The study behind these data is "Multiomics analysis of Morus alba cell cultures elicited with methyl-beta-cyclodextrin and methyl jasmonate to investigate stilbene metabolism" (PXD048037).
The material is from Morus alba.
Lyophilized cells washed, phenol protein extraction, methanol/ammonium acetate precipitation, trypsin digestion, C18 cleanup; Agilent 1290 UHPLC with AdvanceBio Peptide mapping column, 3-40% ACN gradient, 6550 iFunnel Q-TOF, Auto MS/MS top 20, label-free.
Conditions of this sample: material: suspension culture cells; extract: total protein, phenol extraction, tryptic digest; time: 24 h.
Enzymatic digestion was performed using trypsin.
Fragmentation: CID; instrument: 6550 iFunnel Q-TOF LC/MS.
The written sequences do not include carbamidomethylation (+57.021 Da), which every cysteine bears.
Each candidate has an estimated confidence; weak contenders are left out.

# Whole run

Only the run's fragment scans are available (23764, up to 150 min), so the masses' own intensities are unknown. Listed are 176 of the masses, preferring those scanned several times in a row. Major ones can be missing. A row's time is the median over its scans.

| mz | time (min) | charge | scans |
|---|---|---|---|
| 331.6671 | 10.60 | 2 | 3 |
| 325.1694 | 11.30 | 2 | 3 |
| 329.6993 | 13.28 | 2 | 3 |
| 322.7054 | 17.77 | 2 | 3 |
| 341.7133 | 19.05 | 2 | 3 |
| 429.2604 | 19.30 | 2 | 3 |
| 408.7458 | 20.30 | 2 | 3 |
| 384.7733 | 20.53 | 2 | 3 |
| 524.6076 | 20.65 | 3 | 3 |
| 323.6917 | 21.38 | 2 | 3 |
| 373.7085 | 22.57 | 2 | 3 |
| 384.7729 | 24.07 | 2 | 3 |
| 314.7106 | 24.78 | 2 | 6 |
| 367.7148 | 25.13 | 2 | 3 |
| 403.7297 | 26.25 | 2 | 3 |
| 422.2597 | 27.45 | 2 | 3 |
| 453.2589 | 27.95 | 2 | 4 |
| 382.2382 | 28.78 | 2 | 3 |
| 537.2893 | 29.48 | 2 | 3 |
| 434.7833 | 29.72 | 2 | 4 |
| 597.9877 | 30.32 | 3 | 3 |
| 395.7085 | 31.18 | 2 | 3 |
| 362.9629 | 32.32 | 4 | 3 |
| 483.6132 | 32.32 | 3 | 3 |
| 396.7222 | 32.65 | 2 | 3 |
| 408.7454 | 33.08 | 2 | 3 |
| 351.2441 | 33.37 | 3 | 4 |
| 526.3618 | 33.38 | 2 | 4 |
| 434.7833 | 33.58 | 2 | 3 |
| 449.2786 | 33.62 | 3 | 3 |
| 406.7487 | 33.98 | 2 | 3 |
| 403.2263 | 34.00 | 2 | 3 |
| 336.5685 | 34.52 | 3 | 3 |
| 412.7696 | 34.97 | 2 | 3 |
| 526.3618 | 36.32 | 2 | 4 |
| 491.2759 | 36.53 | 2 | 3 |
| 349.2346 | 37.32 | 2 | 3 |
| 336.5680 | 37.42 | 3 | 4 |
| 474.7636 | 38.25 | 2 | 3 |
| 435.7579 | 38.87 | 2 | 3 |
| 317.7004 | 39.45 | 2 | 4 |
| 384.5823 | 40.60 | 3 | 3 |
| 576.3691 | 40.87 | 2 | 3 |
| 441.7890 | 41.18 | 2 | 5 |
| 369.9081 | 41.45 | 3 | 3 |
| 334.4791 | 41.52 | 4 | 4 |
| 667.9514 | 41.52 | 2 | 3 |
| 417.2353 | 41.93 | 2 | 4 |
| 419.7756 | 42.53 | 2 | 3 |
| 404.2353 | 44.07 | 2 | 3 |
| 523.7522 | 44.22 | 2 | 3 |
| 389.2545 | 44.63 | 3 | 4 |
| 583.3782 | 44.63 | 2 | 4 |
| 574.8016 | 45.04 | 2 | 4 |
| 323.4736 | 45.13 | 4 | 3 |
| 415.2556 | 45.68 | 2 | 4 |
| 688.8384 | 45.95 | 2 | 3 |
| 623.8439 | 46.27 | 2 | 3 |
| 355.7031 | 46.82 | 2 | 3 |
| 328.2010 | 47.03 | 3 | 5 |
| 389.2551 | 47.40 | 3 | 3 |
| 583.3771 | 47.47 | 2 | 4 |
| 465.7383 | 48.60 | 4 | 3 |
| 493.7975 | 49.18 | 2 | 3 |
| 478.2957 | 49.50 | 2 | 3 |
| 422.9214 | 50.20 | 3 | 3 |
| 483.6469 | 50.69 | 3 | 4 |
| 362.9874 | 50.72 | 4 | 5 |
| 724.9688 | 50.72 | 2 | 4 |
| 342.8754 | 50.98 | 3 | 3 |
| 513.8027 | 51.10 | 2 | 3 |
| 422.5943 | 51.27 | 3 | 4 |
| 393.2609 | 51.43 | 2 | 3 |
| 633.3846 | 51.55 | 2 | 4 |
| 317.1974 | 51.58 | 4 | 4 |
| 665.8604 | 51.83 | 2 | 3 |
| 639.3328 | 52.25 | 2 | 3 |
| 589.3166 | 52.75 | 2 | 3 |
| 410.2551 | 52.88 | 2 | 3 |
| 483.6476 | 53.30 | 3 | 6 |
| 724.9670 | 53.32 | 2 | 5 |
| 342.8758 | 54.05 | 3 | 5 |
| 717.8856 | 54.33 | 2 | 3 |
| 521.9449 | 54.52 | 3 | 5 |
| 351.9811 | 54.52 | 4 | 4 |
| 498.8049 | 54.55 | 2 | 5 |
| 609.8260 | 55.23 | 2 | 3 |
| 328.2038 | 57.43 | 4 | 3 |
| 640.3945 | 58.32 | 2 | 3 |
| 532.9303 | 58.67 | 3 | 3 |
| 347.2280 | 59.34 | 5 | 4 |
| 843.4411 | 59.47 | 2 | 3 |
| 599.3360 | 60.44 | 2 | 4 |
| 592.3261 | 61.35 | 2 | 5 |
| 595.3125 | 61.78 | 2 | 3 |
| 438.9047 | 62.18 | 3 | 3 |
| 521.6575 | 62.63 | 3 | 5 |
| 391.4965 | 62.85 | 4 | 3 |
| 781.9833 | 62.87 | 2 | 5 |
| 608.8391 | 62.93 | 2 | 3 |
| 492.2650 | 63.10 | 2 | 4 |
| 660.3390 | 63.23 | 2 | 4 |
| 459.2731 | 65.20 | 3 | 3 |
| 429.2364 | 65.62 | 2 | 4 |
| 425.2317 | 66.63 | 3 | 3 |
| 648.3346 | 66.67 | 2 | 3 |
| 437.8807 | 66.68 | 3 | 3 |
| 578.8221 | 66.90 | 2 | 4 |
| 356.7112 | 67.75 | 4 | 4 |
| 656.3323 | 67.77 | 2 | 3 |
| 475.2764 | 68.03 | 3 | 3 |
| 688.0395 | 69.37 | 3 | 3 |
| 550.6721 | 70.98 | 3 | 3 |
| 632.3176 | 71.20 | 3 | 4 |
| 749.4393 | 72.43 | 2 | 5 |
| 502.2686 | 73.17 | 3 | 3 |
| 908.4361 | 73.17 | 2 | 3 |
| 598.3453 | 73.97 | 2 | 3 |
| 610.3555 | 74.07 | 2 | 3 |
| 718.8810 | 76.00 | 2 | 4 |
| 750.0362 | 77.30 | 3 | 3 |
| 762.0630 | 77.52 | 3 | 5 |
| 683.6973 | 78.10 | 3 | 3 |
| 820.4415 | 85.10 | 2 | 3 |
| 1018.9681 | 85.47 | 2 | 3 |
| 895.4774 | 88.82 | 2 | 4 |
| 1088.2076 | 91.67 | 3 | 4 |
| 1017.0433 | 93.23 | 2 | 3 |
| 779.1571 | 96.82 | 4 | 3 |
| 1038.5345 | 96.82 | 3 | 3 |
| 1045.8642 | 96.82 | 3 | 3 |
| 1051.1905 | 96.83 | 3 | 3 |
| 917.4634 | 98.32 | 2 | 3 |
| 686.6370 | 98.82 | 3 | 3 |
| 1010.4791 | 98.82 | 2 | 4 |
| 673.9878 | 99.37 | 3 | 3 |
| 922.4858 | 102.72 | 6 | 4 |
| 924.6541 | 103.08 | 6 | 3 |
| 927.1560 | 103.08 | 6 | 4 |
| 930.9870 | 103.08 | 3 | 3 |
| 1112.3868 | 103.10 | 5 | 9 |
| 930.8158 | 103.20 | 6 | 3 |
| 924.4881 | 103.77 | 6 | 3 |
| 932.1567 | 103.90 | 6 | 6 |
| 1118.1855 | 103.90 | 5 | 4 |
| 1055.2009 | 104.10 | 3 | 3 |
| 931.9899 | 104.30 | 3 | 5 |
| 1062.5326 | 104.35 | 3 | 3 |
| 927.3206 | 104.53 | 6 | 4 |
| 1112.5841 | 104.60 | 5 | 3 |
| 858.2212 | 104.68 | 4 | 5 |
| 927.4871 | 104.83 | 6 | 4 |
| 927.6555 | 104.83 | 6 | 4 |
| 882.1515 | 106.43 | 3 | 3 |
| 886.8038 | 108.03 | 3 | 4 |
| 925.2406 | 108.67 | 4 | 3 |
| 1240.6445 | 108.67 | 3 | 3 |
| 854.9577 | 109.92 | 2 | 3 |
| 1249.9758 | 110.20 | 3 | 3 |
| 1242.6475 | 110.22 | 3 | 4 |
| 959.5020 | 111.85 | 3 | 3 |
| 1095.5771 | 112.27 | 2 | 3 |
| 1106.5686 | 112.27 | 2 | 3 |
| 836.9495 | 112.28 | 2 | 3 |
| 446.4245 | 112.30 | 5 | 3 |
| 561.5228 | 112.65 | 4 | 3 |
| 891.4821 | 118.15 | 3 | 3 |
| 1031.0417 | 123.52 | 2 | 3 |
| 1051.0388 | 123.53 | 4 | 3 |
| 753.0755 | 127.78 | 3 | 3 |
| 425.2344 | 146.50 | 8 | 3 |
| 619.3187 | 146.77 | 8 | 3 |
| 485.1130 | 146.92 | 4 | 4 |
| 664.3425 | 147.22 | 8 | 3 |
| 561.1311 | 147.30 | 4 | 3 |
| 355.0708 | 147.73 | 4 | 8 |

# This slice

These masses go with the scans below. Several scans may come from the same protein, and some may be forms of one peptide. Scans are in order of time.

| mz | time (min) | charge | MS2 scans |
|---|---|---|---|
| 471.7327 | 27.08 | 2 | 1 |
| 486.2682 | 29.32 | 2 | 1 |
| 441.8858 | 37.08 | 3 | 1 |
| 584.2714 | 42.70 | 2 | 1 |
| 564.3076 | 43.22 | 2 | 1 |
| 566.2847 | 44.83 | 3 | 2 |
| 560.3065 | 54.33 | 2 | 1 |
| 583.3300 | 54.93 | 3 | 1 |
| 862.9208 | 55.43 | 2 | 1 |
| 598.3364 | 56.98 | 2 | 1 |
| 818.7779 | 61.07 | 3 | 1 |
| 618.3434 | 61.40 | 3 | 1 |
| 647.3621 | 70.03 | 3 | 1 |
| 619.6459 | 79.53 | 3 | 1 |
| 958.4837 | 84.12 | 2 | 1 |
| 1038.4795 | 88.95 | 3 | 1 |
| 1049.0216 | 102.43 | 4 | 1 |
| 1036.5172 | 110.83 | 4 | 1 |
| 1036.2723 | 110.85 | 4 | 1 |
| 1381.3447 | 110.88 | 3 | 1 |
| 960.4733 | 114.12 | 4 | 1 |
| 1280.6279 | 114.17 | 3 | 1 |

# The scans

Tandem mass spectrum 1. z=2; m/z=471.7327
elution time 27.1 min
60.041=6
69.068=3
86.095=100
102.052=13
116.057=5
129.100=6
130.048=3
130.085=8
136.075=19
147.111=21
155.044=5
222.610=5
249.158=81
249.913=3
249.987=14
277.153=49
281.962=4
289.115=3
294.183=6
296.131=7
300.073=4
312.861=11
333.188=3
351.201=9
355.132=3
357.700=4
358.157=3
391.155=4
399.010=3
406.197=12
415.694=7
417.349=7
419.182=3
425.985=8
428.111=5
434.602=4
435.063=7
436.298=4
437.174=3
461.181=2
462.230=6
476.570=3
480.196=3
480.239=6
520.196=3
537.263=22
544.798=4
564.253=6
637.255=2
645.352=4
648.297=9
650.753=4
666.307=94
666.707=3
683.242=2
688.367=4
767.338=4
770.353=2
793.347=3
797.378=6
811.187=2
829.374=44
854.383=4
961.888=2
Peak labels: 86.095 [immonium L/I], 129.100 [y1-H2O], 130.085 [y1-NH3], 136.075 [immonium Y], 147.111 [y1], 249.158 [a2], 277.153 [b2], 294.183 [y2], 351.201 [y3], 406.197 [b3], 462.230 [y4-H2O], 480.239 [y4], 537.263 [y5], 648.297 [y6-H2O], 666.307 [y6], 829.374 [y7]
Best match: IYEGEGFK, 99%
From: 2,3-bisphosphoglycerate-independent phosphoglycerate mutase (L484_022764, W9SCE4, Morus notabilis)

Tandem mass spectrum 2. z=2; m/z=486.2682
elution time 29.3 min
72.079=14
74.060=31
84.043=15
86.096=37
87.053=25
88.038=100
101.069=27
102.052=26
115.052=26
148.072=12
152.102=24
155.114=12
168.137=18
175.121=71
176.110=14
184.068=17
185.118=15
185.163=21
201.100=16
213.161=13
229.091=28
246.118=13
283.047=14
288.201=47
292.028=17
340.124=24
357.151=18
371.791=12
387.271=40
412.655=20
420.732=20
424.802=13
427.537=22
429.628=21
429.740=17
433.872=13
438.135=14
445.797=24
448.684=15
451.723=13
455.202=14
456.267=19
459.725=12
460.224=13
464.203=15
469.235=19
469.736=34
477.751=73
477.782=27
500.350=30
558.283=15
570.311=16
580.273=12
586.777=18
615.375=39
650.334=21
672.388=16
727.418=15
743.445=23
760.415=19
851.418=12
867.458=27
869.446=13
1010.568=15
Peak labels: 72.079 [immonium V], 84.043 [immonium Q-NH3], 86.096 [immonium L/I], 87.053 [immonium N], 88.038 [immonium D], 101.069 [immonium Q], 175.121 [y1], 201.100 [a2], 229.091 [b2], 288.201 [y2], 340.124 [b3-NH3], 357.151 [b3], 387.271 [y3], 420.732 [y7-NH3^2], 477.751 [prec-NH3^2], 500.350 [y4], 615.375 [y5], 743.445 [y6]
Best match: NNQDLVLR, 99%
From: 3-hydroxybutyryl-CoA dehydratase (L484_009258, W9SEF1, Morus notabilis)

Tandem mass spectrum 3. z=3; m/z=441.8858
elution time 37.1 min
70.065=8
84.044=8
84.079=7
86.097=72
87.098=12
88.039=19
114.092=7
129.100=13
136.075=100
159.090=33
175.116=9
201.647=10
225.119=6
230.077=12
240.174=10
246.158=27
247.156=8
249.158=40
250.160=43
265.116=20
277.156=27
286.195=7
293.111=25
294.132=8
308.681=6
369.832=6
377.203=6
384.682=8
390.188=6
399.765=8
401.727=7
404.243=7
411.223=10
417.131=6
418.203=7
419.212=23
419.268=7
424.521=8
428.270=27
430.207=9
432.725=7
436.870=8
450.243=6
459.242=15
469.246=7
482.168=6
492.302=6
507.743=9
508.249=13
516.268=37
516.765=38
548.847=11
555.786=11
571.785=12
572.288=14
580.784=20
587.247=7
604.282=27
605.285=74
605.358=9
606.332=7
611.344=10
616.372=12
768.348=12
Peak labels: 84.044 [immonium E-H2O], 88.039 [immonium D], 136.075 [immonium Y], 159.090 [immonium W], 175.116 [y1], 201.647 [y3^2], 265.116 [a2], 293.111 [b2], 401.727 [y6^2], 450.243 [y7-H2O^2], 459.242 [y7^2], 507.743 [y8-NH3^2], 516.268 [y8^2], 516.765 [y8^2 M+1], 571.785 [y9-H2O^2], 572.288 [y9-H2O^2 M+1], 580.784 [y9^2], 616.372 [y5]
Best match: YENDWDVVKR, 99%
From: 2,3-bisphosphoglycerate-independent phosphoglycerate mutase (L484_022764, W9SCE4, Morus notabilis)

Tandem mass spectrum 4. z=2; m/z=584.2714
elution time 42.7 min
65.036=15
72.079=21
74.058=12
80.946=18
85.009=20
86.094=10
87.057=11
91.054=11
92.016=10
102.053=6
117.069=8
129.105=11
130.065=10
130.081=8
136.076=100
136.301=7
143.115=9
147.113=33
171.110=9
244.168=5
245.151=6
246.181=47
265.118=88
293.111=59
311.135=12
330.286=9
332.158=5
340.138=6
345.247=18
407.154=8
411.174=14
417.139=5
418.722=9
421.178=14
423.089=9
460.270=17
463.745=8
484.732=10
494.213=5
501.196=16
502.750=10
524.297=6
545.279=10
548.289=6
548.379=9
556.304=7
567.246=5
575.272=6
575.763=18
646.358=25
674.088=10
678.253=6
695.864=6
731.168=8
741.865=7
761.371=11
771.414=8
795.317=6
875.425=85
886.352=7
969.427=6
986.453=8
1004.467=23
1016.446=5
Peak labels: 72.079 [immonium V], 136.076 [immonium Y], 147.113 [y1], 246.181 [y2], 265.118 [a2], 293.111 [b2], 345.247 [y3], 407.154 [b3], 417.139 [int(DWD)], 460.270 [y4], 575.272 [prec-H2O^2], 575.763 [prec-NH3^2], 646.358 [y5], 761.371 [y6], 875.425 [y7], 986.453 [y8-H2O], 1004.467 [y8]
Best match: YENDWDVVK, 99%
From: 2,3-bisphosphoglycerate-independent phosphoglycerate mutase (L484_022764, W9SCE4, Morus notabilis)

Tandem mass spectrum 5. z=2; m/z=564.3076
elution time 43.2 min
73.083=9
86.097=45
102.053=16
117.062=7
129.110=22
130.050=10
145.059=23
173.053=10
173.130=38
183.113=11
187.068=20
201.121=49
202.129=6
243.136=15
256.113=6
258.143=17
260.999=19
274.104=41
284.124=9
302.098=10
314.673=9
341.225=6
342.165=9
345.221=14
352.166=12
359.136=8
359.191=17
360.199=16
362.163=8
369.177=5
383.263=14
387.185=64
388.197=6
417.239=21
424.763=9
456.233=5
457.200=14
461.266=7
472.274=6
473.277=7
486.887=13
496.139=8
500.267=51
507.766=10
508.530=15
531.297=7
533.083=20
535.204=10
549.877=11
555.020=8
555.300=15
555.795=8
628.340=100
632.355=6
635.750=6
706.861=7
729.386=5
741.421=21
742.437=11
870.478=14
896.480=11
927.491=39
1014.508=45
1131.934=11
Peak labels: 86.097 [immonium L/I], 102.053 [immonium E], 145.059 [int(SG)], 173.130 [a2], 183.113 [b2-H2O], 187.068 [int(GE)], 201.121 [b2], 258.143 [b3], 274.104 [int(SGE)], 284.124 [int(PAD)], 314.673 [y6^2], 345.221 [y3], 359.191 [a4], 369.177 [b4-H2O], 387.185 [b4], 472.274 [a5], 500.267 [b5], 507.766 [y10^2], 531.297 [y5], 555.300 [prec-H2O^2], 555.795 [prec-NH3^2], 628.340 [y6], 741.421 [y7], 870.478 [y8], 896.480 [b9], 927.491 [y9], 1014.508 [y10]
Best match: ISGELPADIGR, 99%
From: DNA-damage-repair/toleration protein (L484_007962, W9R010, Morus notabilis)

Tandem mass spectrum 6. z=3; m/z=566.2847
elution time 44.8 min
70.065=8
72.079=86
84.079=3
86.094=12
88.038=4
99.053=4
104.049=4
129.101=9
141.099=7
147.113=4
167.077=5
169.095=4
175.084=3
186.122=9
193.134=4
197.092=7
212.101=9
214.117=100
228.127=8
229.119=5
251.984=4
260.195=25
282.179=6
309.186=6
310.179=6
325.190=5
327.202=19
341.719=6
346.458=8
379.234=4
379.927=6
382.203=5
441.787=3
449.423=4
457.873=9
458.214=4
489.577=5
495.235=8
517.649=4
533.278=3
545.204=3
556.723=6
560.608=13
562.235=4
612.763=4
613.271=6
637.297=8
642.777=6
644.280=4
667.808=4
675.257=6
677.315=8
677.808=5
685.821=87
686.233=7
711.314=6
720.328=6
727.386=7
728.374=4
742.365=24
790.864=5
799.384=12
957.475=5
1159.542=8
Peak labels: 70.065 [immonium P], 72.079 [immonium V], 84.079 [immonium K-NH3], 86.094 [immonium L/I], 88.038 [immonium D], 129.101 [y1-H2O], 147.113 [y1], 186.122 [a2], 197.092 [b2-NH3], 212.101 [int(PN)], 214.117 [b2], 229.119 [int(DI)], 260.195 [y2], 310.179 [b3-NH3], 327.202 [b3], 545.204 [int(PNSDM)], 560.608 [prec-NH3^3], 637.297 [y12^2], 677.315 [y13-NH3^2], 685.821 [y13^2], 727.386 [y7], 742.365 [y14^2], 790.864 [y15-NH3^2], 799.384 [y15^2], 957.475 [y9], 1159.542 [y11]
Best match: VNLPNSDMVGHTGDIK, 99%
From: 2,3-bisphosphoglycerate-independent phosphoglycerate mutase (L484_022764, W9SCE4, Morus notabilis)

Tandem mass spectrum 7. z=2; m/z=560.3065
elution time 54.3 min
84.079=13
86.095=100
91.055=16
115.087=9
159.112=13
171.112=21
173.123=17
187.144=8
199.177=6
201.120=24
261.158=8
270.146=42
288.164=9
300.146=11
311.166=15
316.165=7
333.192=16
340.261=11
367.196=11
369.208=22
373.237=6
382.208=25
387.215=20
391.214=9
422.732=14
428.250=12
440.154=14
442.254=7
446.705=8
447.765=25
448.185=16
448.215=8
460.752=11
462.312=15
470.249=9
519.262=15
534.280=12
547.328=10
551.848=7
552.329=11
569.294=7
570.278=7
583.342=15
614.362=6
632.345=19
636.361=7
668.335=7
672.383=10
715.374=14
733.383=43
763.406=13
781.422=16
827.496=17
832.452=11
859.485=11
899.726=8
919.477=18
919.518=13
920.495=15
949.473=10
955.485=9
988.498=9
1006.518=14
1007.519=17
Peak labels: 84.079 [immonium K-NH3], 86.095 [immonium L/I], 201.120 [b2], 270.146 [b3-H2O], 316.165 [y2-NH3], 333.192 [y2], 367.196 [y6^2], 369.208 [b4-H2O], 387.215 [b4], 448.215 [y3], 519.262 [y4], 583.342 [b6-H2O], 632.345 [y5], 672.383 [b7], 715.374 [y6-H2O], 733.383 [y6], 832.452 [y7], 919.477 [y8], 955.485 [b9-H2O], 988.498 [y9-H2O], 1006.518 [y9], 1007.519 [y9 M+1]
Best match: LSSVTIADWK, 99%
From: DNA-damage-repair/toleration protein (L484_007962, W9R010, Morus notabilis)

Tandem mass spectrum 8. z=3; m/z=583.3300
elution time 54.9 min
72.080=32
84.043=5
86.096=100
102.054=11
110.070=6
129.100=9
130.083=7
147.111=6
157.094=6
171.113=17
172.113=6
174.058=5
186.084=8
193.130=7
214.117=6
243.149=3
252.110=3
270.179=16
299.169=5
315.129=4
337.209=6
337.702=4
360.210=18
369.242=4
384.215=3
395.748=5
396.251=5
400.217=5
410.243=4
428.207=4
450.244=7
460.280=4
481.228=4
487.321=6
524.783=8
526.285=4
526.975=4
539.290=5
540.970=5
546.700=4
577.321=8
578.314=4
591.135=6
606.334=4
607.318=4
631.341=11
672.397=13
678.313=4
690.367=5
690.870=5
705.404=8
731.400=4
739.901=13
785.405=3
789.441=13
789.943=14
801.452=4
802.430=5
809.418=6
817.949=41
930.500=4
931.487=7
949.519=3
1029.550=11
Peak labels: 72.080 [immonium V], 84.043 [immonium E-H2O], 86.096 [immonium L/I], 102.054 [immonium E], 110.070 [immonium H], 129.100 [y1-H2O], 147.111 [y1], 171.113 [b2], 214.117 [int(VN)], 252.110 [int(NH)], 270.179 [b3], 299.169 [int(GQL)], 315.129 [int(EGQ)], 360.210 [b7^2], 450.244 [int(VVNH)], 487.321 [y4], 577.321 [prec-H2O^3], 631.341 [b12^2], 672.397 [y6], 690.367 [y12^2], 690.870 [y12^2 M+1], 731.400 [y13-NH3^2], 739.901 [y13^2], 789.441 [y14^2], 789.943 [y14^2 M+1], 801.452 [y7], 809.418 [y15-NH3^2], 817.949 [y15^2], 930.500 [y8], 1029.550 [y9]
Best match: LGVVNHVVEEGQLLNK, 99%
From: 3-hydroxybutyryl-CoA dehydratase (L484_009258, W9SEF1, Morus notabilis)

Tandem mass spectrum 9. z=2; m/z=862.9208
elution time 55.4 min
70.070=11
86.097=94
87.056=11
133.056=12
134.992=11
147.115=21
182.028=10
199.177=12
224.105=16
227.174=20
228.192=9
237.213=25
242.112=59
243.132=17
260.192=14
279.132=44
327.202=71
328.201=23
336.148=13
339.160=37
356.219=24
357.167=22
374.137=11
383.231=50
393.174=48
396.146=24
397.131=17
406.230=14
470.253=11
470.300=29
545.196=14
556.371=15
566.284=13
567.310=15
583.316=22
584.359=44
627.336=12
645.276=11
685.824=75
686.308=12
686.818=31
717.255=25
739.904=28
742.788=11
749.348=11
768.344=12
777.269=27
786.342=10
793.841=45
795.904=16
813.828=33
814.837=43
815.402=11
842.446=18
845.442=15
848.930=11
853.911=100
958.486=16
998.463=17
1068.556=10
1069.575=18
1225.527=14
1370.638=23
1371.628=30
Peak labels: none made
Best match: no peptide assigned

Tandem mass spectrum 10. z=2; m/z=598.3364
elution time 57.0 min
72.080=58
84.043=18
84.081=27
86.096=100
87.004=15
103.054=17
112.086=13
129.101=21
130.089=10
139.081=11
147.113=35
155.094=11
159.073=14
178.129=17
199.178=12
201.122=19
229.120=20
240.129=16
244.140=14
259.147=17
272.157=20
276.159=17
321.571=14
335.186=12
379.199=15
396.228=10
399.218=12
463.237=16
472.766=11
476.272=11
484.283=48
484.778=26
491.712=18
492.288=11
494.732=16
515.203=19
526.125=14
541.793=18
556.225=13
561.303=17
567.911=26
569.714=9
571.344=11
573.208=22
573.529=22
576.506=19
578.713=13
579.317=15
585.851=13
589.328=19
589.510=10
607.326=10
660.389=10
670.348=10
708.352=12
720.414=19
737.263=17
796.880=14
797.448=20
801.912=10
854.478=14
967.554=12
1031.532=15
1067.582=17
Peak labels: 84.043 [immonium E-H2O], 84.081 [immonium K-NH3], 86.096 [immonium L/I], 130.089 [y1-NH3], 147.113 [y1], 201.122 [a2], 229.120 [b2], 276.159 [y2], 399.218 [b4], 476.272 [y4], 484.283 [y9^2], 541.793 [y10^2], 571.344 [y5-H2O], 589.328 [prec-H2O^2], 607.326 [b6], 660.389 [y6], 720.414 [b7], 797.448 [y7], 854.478 [y8], 967.554 [y9], 1031.532 [b10-H2O]
Best match: LDLGHALSLEK, 99%
From: 3-hydroxybutyryl-CoA dehydratase (L484_009258, W9SEF1, Morus notabilis)

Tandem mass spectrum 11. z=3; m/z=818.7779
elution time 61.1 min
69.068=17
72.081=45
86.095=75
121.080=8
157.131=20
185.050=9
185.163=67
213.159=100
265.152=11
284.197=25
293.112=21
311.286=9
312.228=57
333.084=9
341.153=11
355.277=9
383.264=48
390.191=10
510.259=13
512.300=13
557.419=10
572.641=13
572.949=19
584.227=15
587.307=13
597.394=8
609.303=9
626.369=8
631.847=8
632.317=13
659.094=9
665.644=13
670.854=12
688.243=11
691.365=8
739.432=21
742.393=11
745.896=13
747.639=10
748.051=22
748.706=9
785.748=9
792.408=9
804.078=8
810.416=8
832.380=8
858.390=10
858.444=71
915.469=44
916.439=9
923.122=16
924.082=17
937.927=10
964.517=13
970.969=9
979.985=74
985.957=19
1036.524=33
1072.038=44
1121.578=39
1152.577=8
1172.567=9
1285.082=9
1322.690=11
Peak labels: 72.081 [immonium V], 86.095 [immonium L/I], 185.163 [a2], 213.159 [b2], 284.197 [int(IVA)], 312.228 [b3], 383.264 [b4], 739.432 [b7], 745.896 [y13^2], 748.051 [y20^3], 785.748 [y21^3], 858.444 [y15^2], 915.469 [y16^2], 970.969 [y17-H2O^2], 979.985 [y17^2], 1036.524 [y18^2], 1072.038 [y19^2], 1121.578 [y20^2]
Best match: VIVAIENPQDITVQSARPYGQR, 90%
From: Small ribosomal subunit protein uS2 (L484_003583, W9RF52, Morus notabilis)

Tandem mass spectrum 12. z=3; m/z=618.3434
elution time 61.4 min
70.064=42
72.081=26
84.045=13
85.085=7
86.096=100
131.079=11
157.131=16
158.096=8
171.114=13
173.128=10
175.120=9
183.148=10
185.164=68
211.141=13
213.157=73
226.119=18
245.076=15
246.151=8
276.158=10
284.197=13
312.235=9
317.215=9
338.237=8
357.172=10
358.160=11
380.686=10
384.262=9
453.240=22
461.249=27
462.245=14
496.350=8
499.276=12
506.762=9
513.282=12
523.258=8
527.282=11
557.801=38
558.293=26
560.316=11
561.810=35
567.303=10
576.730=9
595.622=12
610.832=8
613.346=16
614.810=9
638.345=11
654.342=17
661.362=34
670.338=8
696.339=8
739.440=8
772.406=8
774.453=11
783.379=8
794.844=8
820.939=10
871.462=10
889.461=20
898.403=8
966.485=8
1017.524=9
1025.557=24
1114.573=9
Relative to scan 11, the neutral mass is about 601.30 Da lighter. The peaks in common include that scan's b2 and b7. Shifted by that mass, divided by the ion's charge: that scan's y15^2 to 557.801 (y10^2 here), y16^2 to 614.810 (y11^2 here), y20^2 to 820.939 (y15^2 here).
Peak labels: 70.064 [immonium P], 72.081 [immonium V], 84.045 [immonium E-H2O], 86.096 [immonium L/I], 171.114 [int(VA)], 175.120 [y1], 185.164 [a2], 213.157 [b2], 226.119 [int(PQ)], 284.197 [int(IVA)], 461.249 [y4], 496.350 [b5], 557.801 [y10^2], 560.316 [y5], 614.810 [y11^2], 654.342 [int(PQDITV)], 661.362 [y6], 670.338 [y12-H2O^2], 739.440 [b7], 774.453 [y7], 820.939 [y15^2], 871.462 [y8-H2O], 889.461 [y8], 1017.524 [y9], 1114.573 [y10]
Best match: VIVAIENPQDITVQSAR, 99%
From: Small ribosomal subunit protein uS2 (L484_003583, W9RF52, Morus notabilis)

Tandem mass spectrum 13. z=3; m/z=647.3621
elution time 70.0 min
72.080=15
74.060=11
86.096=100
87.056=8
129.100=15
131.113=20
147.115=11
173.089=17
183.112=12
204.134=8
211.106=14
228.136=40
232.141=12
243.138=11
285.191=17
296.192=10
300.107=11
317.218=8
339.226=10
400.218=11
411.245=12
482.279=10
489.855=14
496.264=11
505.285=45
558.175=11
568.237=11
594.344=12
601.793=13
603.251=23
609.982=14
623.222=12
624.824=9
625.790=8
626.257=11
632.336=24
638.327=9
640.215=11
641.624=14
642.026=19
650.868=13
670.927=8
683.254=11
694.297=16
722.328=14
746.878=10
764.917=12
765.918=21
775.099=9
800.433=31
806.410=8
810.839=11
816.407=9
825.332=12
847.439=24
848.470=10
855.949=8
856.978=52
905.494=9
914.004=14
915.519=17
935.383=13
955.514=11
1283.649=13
Peak labels: 74.060 [y1^2], 86.096 [immonium L/I], 87.056 [immonium N], 147.115 [y1], 204.134 [y2], 211.106 [b2-NH3], 228.136 [b2], 317.218 [y3], 638.327 [b6-NH3], 746.878 [b14-H2O^2], 764.917 [y14^2], 800.433 [y15^2], 848.470 [y16-NH3^2], 856.978 [y16^2], 905.494 [y17-NH3^2], 914.004 [y17^2], 915.519 [y9]
Best match: LNLAENELKDEGAILIGK, 90%
From: RAN GTPase-activating protein 1 (L484_025069, W9QKM4, Morus notabilis)

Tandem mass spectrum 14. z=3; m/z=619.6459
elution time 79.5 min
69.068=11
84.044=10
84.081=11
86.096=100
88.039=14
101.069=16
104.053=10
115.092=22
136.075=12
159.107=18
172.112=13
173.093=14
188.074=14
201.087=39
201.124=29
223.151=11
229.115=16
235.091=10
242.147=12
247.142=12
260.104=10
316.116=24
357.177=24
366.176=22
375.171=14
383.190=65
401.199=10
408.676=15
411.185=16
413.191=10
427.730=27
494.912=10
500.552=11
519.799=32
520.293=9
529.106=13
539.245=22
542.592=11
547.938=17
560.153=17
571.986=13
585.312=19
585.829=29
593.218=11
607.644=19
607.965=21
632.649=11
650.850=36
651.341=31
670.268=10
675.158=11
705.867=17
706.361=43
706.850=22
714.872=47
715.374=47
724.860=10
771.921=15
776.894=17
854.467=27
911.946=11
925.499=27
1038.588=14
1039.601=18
Peak labels: 84.044 [immonium E-H2O], 84.081 [immonium K-NH3], 86.096 [immonium L/I], 88.039 [immonium D], 104.053 [immonium M], 173.093 [a2], 201.087 [b2], 201.124 [y4-NH3^2], 242.147 [int(IQ)], 260.104 [int(QM)], 316.116 [b3], 357.177 [int(DIQ)], 366.176 [int(EVH)], 411.185 [b4-H2O], 519.799 [y10^2], 539.245 [b5-H2O], 585.312 [y11^2], 650.850 [y12^2], 705.867 [y13-H2O^2], 706.361 [y13-NH3^2], 714.872 [y13^2], 715.374 [y13^2 M+1], 776.894 [b14^2], 854.467 [y8], 925.499 [y9], 1038.588 [y10]
Best match: EADIQMMLAAEVHLGTK, 99%
From: Small ribosomal subunit protein uS2 (L484_003583, W9RF52, Morus notabilis)

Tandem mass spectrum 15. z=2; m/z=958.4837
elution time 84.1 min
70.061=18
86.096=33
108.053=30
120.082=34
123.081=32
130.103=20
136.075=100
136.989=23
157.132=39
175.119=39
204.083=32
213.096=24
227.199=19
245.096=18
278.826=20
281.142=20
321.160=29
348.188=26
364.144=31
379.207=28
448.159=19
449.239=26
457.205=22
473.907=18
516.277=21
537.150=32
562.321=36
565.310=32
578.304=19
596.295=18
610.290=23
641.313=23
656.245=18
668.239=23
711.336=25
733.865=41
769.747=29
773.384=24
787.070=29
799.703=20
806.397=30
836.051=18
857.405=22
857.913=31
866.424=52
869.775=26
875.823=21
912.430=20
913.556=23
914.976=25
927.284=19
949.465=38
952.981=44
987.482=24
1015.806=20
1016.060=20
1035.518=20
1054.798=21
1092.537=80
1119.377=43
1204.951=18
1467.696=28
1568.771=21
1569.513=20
Peak labels: 86.096 [immonium L/I], 120.082 [immonium F], 136.075 [immonium Y], 157.132 [a2], 175.119 [y1], 348.188 [b3], 379.207 [y3], 449.239 [b4], 565.310 [y5], 578.304 [b5-H2O], 711.336 [b6], 806.397 [b7-H2O], 857.405 [y15-H2O^2], 857.913 [y15-NH3^2], 866.424 [y15^2], 949.465 [prec-H2O^2], 1035.518 [y9], 1092.537 [y10], 1467.696 [y13], 1568.771 [y14]
Best match: ALYTFDIGQNDLSVGFR, 99%
From: GDSL esterase/lipase (L484_001832, W9S455, Morus notabilis)

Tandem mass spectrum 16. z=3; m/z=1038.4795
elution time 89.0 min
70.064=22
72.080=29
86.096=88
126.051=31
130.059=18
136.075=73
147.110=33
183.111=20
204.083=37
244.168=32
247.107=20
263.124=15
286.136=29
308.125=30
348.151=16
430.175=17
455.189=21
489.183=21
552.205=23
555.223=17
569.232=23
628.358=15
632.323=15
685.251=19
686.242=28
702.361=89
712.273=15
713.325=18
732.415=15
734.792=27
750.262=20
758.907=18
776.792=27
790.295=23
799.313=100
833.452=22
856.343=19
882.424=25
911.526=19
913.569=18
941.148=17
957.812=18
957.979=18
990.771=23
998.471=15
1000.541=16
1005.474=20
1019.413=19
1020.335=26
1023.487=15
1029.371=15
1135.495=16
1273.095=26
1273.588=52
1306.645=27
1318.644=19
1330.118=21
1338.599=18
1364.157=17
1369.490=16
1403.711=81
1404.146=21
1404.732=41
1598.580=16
Peak labels: 70.064 [immonium P], 72.080 [immonium V], 86.096 [immonium L/I], 136.075 [immonium Y], 147.110 [y1], 244.168 [y2], 308.125 [b3], 455.189 [b4], 552.205 [b5-NH3], 569.232 [b5], 702.361 [y13^2], 732.415 [y6], 758.907 [y14^2], 833.452 [y7], 1273.095 [y22^2], 1273.588 [y22^2 M+1], 1306.645 [y12], 1330.118 [y23^2], 1369.490 [b11], 1403.711 [y13]
Best match: SGYFNPEMEEYVEIPSDTGITFNVQPK with a sodium ion in place of a proton (+21.982 Da) (unlocalised), 40%
From: 2,3-bisphosphoglycerate-independent phosphoglycerate mutase (L484_022764, W9SCE4, Morus notabilis), if the peptide is right

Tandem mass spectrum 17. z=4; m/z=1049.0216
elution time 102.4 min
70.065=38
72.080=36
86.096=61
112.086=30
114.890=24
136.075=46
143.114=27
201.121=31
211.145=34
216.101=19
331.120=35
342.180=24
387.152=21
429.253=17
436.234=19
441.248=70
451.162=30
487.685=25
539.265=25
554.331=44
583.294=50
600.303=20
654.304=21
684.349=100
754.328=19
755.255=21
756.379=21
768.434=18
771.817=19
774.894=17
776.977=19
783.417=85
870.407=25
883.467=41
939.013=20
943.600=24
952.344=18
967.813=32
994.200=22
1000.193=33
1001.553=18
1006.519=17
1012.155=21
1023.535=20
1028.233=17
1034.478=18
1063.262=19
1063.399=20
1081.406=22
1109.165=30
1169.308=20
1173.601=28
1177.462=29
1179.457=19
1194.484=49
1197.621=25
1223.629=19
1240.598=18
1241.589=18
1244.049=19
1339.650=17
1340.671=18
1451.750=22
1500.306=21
Peak labels: 70.065 [immonium P], 72.080 [immonium V], 86.096 [immonium L/I], 112.086 [immonium R-NH3], 136.075 [immonium Y], 342.180 [int(PPF)], 387.152 [int(VDGD)], 436.234 [y3], 441.248 [int(PPFV)], 554.331 [int(PPFVI)], 583.294 [y4], 684.349 [y5], 783.417 [y6], 1063.399 [b9-H2O], 1081.406 [b9], 1173.601 [y32^3], 1177.462 [b10-NH3], 1194.484 [b10], 1223.629 [y23^2], 1240.598 [y11], 1339.650 [y12], 1451.750 [y27^2], 1500.306 [y28^2]
Best match: EETNSNDQYLPPFVIVDEN[Deamidated]GKPVGPIVDGDAVVTFNFR, 30%; alternatively EETNSNDQYLPPFVIVDENGKPVGPIVDGDAVVTFNFR via the M+1 peak, 30%
Deamidation and a 13C precursor both add about 1 Da.
From: 2,3-bisphosphoglycerate-independent phosphoglycerate mutase (L484_022764, W9SCE4, Morus notabilis), if the peptide is right

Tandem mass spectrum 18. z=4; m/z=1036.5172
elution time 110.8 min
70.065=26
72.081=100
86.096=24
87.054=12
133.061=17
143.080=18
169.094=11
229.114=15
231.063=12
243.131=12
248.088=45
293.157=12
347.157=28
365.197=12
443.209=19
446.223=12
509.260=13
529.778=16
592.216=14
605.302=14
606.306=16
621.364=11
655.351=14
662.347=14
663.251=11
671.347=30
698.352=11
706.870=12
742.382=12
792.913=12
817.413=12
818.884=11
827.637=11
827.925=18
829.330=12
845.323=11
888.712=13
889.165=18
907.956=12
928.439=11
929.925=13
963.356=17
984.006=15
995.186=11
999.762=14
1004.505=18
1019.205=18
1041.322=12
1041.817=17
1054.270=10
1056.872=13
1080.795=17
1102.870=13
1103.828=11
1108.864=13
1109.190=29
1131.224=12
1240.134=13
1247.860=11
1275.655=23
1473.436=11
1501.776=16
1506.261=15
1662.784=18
Peak labels: 70.065 [immonium P], 72.081 [immonium V], 86.096 [immonium L/I], 87.054 [immonium N], 133.061 [y1], 143.080 [int(AA)], 231.063 [y2-NH3], 248.088 [y2], 347.157 [y3], 446.223 [y4], 605.302 [b5], 662.347 [b13-H2O^2], 671.347 [b13^2], 698.352 [b14-NH3^2], 706.870 [b14^2], 742.382 [b15^2], 792.913 [b16^2], 907.956 [b18^2], 1004.505 [b29^3], 1240.134 [b24^2], 1275.655 [b25^2], 1506.261 [b29^2], 1662.784 [b32-H2O^2]
Best match: FRSDVPQGGLANVAATVMN[Deamidated]LHGLEAPSNYETTLIEVVDN, 65%; alternatively FRSDVPQGGLANVAATVMNLHGLEAPSN[Deamidated]YETTLIEVVDN, 10%
The doubt is over which residue is modified.
From: 2,3-bisphosphoglycerate-independent phosphoglycerate mutase (L484_022764, W9SCE4, Morus notabilis), if the peptide is right

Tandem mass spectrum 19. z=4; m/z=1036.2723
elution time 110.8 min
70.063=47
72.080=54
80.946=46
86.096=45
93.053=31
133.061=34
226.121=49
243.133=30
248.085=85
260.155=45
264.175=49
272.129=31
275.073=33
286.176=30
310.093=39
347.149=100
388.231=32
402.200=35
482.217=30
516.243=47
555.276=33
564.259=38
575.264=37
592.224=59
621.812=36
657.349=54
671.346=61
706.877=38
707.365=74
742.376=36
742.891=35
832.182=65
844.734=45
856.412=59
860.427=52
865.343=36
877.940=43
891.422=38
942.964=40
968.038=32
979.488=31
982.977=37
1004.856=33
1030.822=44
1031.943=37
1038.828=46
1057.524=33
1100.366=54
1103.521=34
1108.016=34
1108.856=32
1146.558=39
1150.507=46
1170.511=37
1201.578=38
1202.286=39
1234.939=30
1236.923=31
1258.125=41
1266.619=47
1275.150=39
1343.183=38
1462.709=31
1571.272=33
Peak labels: 70.063 [immonium P], 72.080 [immonium V], 86.096 [immonium L/I], 133.061 [y1], 248.085 [y2], 347.149 [y3], 575.264 [y5], 621.812 [b12^2], 671.346 [b13^2], 706.877 [b14^2], 742.376 [b15^2], 1057.524 [b10], 1266.619 [b25-NH3^2], 1275.150 [b25^2]
Best match: FRSDVPQGGLANVAATVMNLHGLEAPSNYETTLIEVVDN, 90%
From: 2,3-bisphosphoglycerate-independent phosphoglycerate mutase (L484_022764, W9SCE4, Morus notabilis)

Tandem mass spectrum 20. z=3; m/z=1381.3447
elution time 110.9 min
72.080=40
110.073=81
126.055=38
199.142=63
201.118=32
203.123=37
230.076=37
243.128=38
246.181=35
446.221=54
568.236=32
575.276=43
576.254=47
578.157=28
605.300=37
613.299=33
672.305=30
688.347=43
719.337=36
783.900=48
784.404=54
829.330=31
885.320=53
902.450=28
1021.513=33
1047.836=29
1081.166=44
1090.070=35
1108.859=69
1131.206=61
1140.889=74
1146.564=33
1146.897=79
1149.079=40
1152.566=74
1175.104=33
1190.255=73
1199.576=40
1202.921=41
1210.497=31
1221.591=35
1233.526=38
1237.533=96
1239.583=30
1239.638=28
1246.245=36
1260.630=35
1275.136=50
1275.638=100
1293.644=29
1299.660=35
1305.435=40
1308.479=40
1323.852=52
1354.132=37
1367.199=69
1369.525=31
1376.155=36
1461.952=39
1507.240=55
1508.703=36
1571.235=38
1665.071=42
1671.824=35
Peak labels: 72.080 [immonium V], 110.073 [immonium H], 230.076 [y2-H2O], 446.221 [y4], 575.276 [y5], 605.300 [b5], 613.299 [b12-NH3^2], 688.347 [y6], 783.900 [b16-H2O^2], 784.404 [y7-NH3], 1021.513 [b20^2], 1090.070 [b21^2], 1175.104 [b23^2], 1221.591 [y22-NH3^2], 1239.638 [b24^2], 1275.136 [b25^2], 1275.638 [b25^2 M+1], 1367.199 [b27^2]
Best match: FRSDVPQGGLANVAATVMNLHGLEAPSNYETTLIEVVDN, 90%
From: 2,3-bisphosphoglycerate-independent phosphoglycerate mutase (L484_022764, W9SCE4, Morus notabilis)

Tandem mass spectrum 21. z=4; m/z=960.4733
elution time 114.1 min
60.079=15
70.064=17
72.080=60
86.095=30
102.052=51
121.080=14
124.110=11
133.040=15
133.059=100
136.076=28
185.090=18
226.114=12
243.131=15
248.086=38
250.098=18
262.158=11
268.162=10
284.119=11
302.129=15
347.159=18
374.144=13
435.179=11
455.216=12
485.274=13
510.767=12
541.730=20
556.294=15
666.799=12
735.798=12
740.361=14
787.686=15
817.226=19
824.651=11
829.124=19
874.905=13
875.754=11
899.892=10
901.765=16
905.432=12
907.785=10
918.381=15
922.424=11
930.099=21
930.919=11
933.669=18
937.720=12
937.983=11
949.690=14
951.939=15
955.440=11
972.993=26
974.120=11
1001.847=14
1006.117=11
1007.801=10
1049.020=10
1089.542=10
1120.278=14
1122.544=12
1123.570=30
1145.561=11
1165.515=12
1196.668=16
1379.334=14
Relative to scan 19, the neutral mass is about 303.20 Da lighter. Shared peaks include scan 19's y1, y2 and y3. Shifted by that mass, divided by the ion's charge: that scan's b25^2 to 1123.570 (b23^2 here).
Peak labels: 70.064 [immonium P], 72.080 [immonium V], 86.095 [immonium L/I], 133.059 [y1], 136.076 [immonium Y], 248.086 [y2], 284.119 [b3-H2O], 302.129 [b3], 347.159 [y3], 922.424 [b10-NH3], 1123.570 [b23^2]
Best match: SDVPQGGLANVAATVMNLHGLEAPSNYETTLIEVVDN, 60%
From: 2,3-bisphosphoglycerate-independent phosphoglycerate mutase (L484_022764, W9SCE4, Morus notabilis), if the peptide is right

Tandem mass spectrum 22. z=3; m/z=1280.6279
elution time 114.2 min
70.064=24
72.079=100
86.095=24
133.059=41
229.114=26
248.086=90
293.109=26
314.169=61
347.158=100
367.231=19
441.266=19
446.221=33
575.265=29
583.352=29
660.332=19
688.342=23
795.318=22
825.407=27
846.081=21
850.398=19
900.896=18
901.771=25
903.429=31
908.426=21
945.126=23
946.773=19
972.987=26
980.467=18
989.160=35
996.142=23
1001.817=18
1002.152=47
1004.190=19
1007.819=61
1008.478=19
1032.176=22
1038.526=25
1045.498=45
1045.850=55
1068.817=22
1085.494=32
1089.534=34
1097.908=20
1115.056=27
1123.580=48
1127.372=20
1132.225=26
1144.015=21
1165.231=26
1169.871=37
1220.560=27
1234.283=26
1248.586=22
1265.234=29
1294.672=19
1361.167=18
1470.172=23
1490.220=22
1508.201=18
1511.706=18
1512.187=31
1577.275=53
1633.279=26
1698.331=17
Peak labels: 70.064 [immonium P], 72.079 [immonium V], 86.095 [immonium L/I], 133.059 [y1], 248.086 [y2], 314.169 [int(LEA)], 347.158 [y3], 441.266 [int(IEVV)], 446.221 [y4], 575.265 [y5], 688.342 [y6], 825.407 [b9], 1038.526 [b11], 1115.056 [b23-NH3^2], 1123.580 [b23^2], 1508.201 [y28^2], 1511.706 [b30-NH3^2], 1633.279 [b32^2]
Best match: SDVPQGGLANVAATVMNLHGLEAPSN[Deamidated]YETTLIEVVDN, 35%; alternatively SDVPQGGLANVAATVMN[Deamidated]LHGLEAPSNYETTLIEVVDN, 35%
The doubt is over which residue is modified.
From: 2,3-bisphosphoglycerate-independent phosphoglycerate mutase (L484_022764, W9SCE4, Morus notabilis), if the peptide is right

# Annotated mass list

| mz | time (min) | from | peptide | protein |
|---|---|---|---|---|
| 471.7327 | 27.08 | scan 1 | IYEGEGFK | 2,3-bisphosphoglycerate-independent phosphoglycerate mutase (W9SCE4) |
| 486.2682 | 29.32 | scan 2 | NNQDLVLR | 3-hydroxybutyryl-CoA dehydratase (W9SEF1) |
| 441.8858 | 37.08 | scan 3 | YENDWDVVKR | 2,3-bisphosphoglycerate-independent phosphoglycerate mutase (W9SCE4) |
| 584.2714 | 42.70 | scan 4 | YENDWDVVK | 2,3-bisphosphoglycerate-independent phosphoglycerate mutase (W9SCE4) |
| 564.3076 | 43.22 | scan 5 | ISGELPADIGR | DNA-damage-repair/toleration protein (W9R010) |
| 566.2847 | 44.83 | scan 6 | VNLPNSDMVGHTGDIK | 2,3-bisphosphoglycerate-independent phosphoglycerate mutase (W9SCE4) |
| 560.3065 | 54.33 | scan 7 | LSSVTIADWK | DNA-damage-repair/toleration protein (W9R010) |
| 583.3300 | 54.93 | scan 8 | LGVVNHVVEEGQLLNK | 3-hydroxybutyryl-CoA dehydratase (W9SEF1) |
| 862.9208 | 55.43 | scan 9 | unlabelled | - |
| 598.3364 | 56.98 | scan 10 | LDLGHALSLEK | 3-hydroxybutyryl-CoA dehydratase (W9SEF1) |
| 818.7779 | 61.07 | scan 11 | VIVAIENPQDITVQSARPYGQR | Small ribosomal subunit protein uS2 (W9RF52) |
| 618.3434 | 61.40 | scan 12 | VIVAIENPQDITVQSAR | Small ribosomal subunit protein uS2 (W9RF52) |
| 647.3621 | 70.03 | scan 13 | LNLAENELKDEGAILIGK | RAN GTPase-activating protein 1 (W9QKM4) |
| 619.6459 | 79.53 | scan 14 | EADIQMMLAAEVHLGTK | Small ribosomal subunit protein uS2 (W9RF52) |
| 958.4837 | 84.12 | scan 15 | ALYTFDIGQNDLSVGFR | GDSL esterase/lipase (W9S455) |
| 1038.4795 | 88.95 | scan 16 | SGYFNPEMEEYVEIPSDTGITFNVQPK and a sodium ion in place of a proton (+21.982 Da), position not fixed by the fragments (only a guess) | 2,3-bisphosphoglycerate-independent phosphoglycerate mutase (W9SCE4), if the peptide is right |
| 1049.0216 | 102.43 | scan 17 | EETNSNDQYLPPFVIVDEN[Deamidated]GKPVGPIVDGDAVVTFNFR (only a guess) | 2,3-bisphosphoglycerate-independent phosphoglycerate mutase (W9SCE4), if the peptide is right |
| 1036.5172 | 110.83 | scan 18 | FRSDVPQGGLANVAATVMN[Deamidated]LHGLEAPSNYETTLIEVVDN (uncertain) | 2,3-bisphosphoglycerate-independent phosphoglycerate mutase (W9SCE4), if the peptide is right |
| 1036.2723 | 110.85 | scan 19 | FRSDVPQGGLANVAATVMNLHGLEAPSNYETTLIEVVDN | 2,3-bisphosphoglycerate-independent phosphoglycerate mutase (W9SCE4) |
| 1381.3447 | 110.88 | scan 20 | FRSDVPQGGLANVAATVMNLHGLEAPSNYETTLIEVVDN | 2,3-bisphosphoglycerate-independent phosphoglycerate mutase (W9SCE4) |
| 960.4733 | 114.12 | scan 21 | SDVPQGGLANVAATVMNLHGLEAPSNYETTLIEVVDN (uncertain) | 2,3-bisphosphoglycerate-independent phosphoglycerate mutase (W9SCE4), if the peptide is right |
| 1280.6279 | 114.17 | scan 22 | SDVPQGGLANVAATVMNLHGLEAPSN[Deamidated]YETTLIEVVDN (only a guess) | 2,3-bisphosphoglycerate-independent phosphoglycerate mutase (W9SCE4), if the peptide is right |

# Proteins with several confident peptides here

- Scans 1, 3, 4, 6, 19 and 20: 5 peptides of 2,3-bisphosphoglycerate-independent phosphoglycerate mutase (L484_022764, W9SCE4, Morus notabilis). These scans cover residues 110-117, 214-223, 424-439 and 521-559 of its 559 residues. Scans 16, 17, 18, 21 and 22 may belong here too.
- Scans 2, 8 and 10: 3 peptides of 3-hydroxybutyryl-CoA dehydratase (L484_009258, W9SEF1, Morus notabilis). These scans cover residues 177-192, 203-210 and 221-231 of its 265 residues.
- Scans 5 and 7: 2 peptides of DNA-damage-repair/toleration protein (L484_007962, W9R010, Morus notabilis). These scans cover residues 109-118 and 144-154 of its 367 residues.
- Scans 11, 12 and 14: 3 peptides of Small ribosomal subunit protein uS2 (L484_003583, W9RF52, Morus notabilis). These scans cover residues 17-33 and 69-90 of its 308 residues.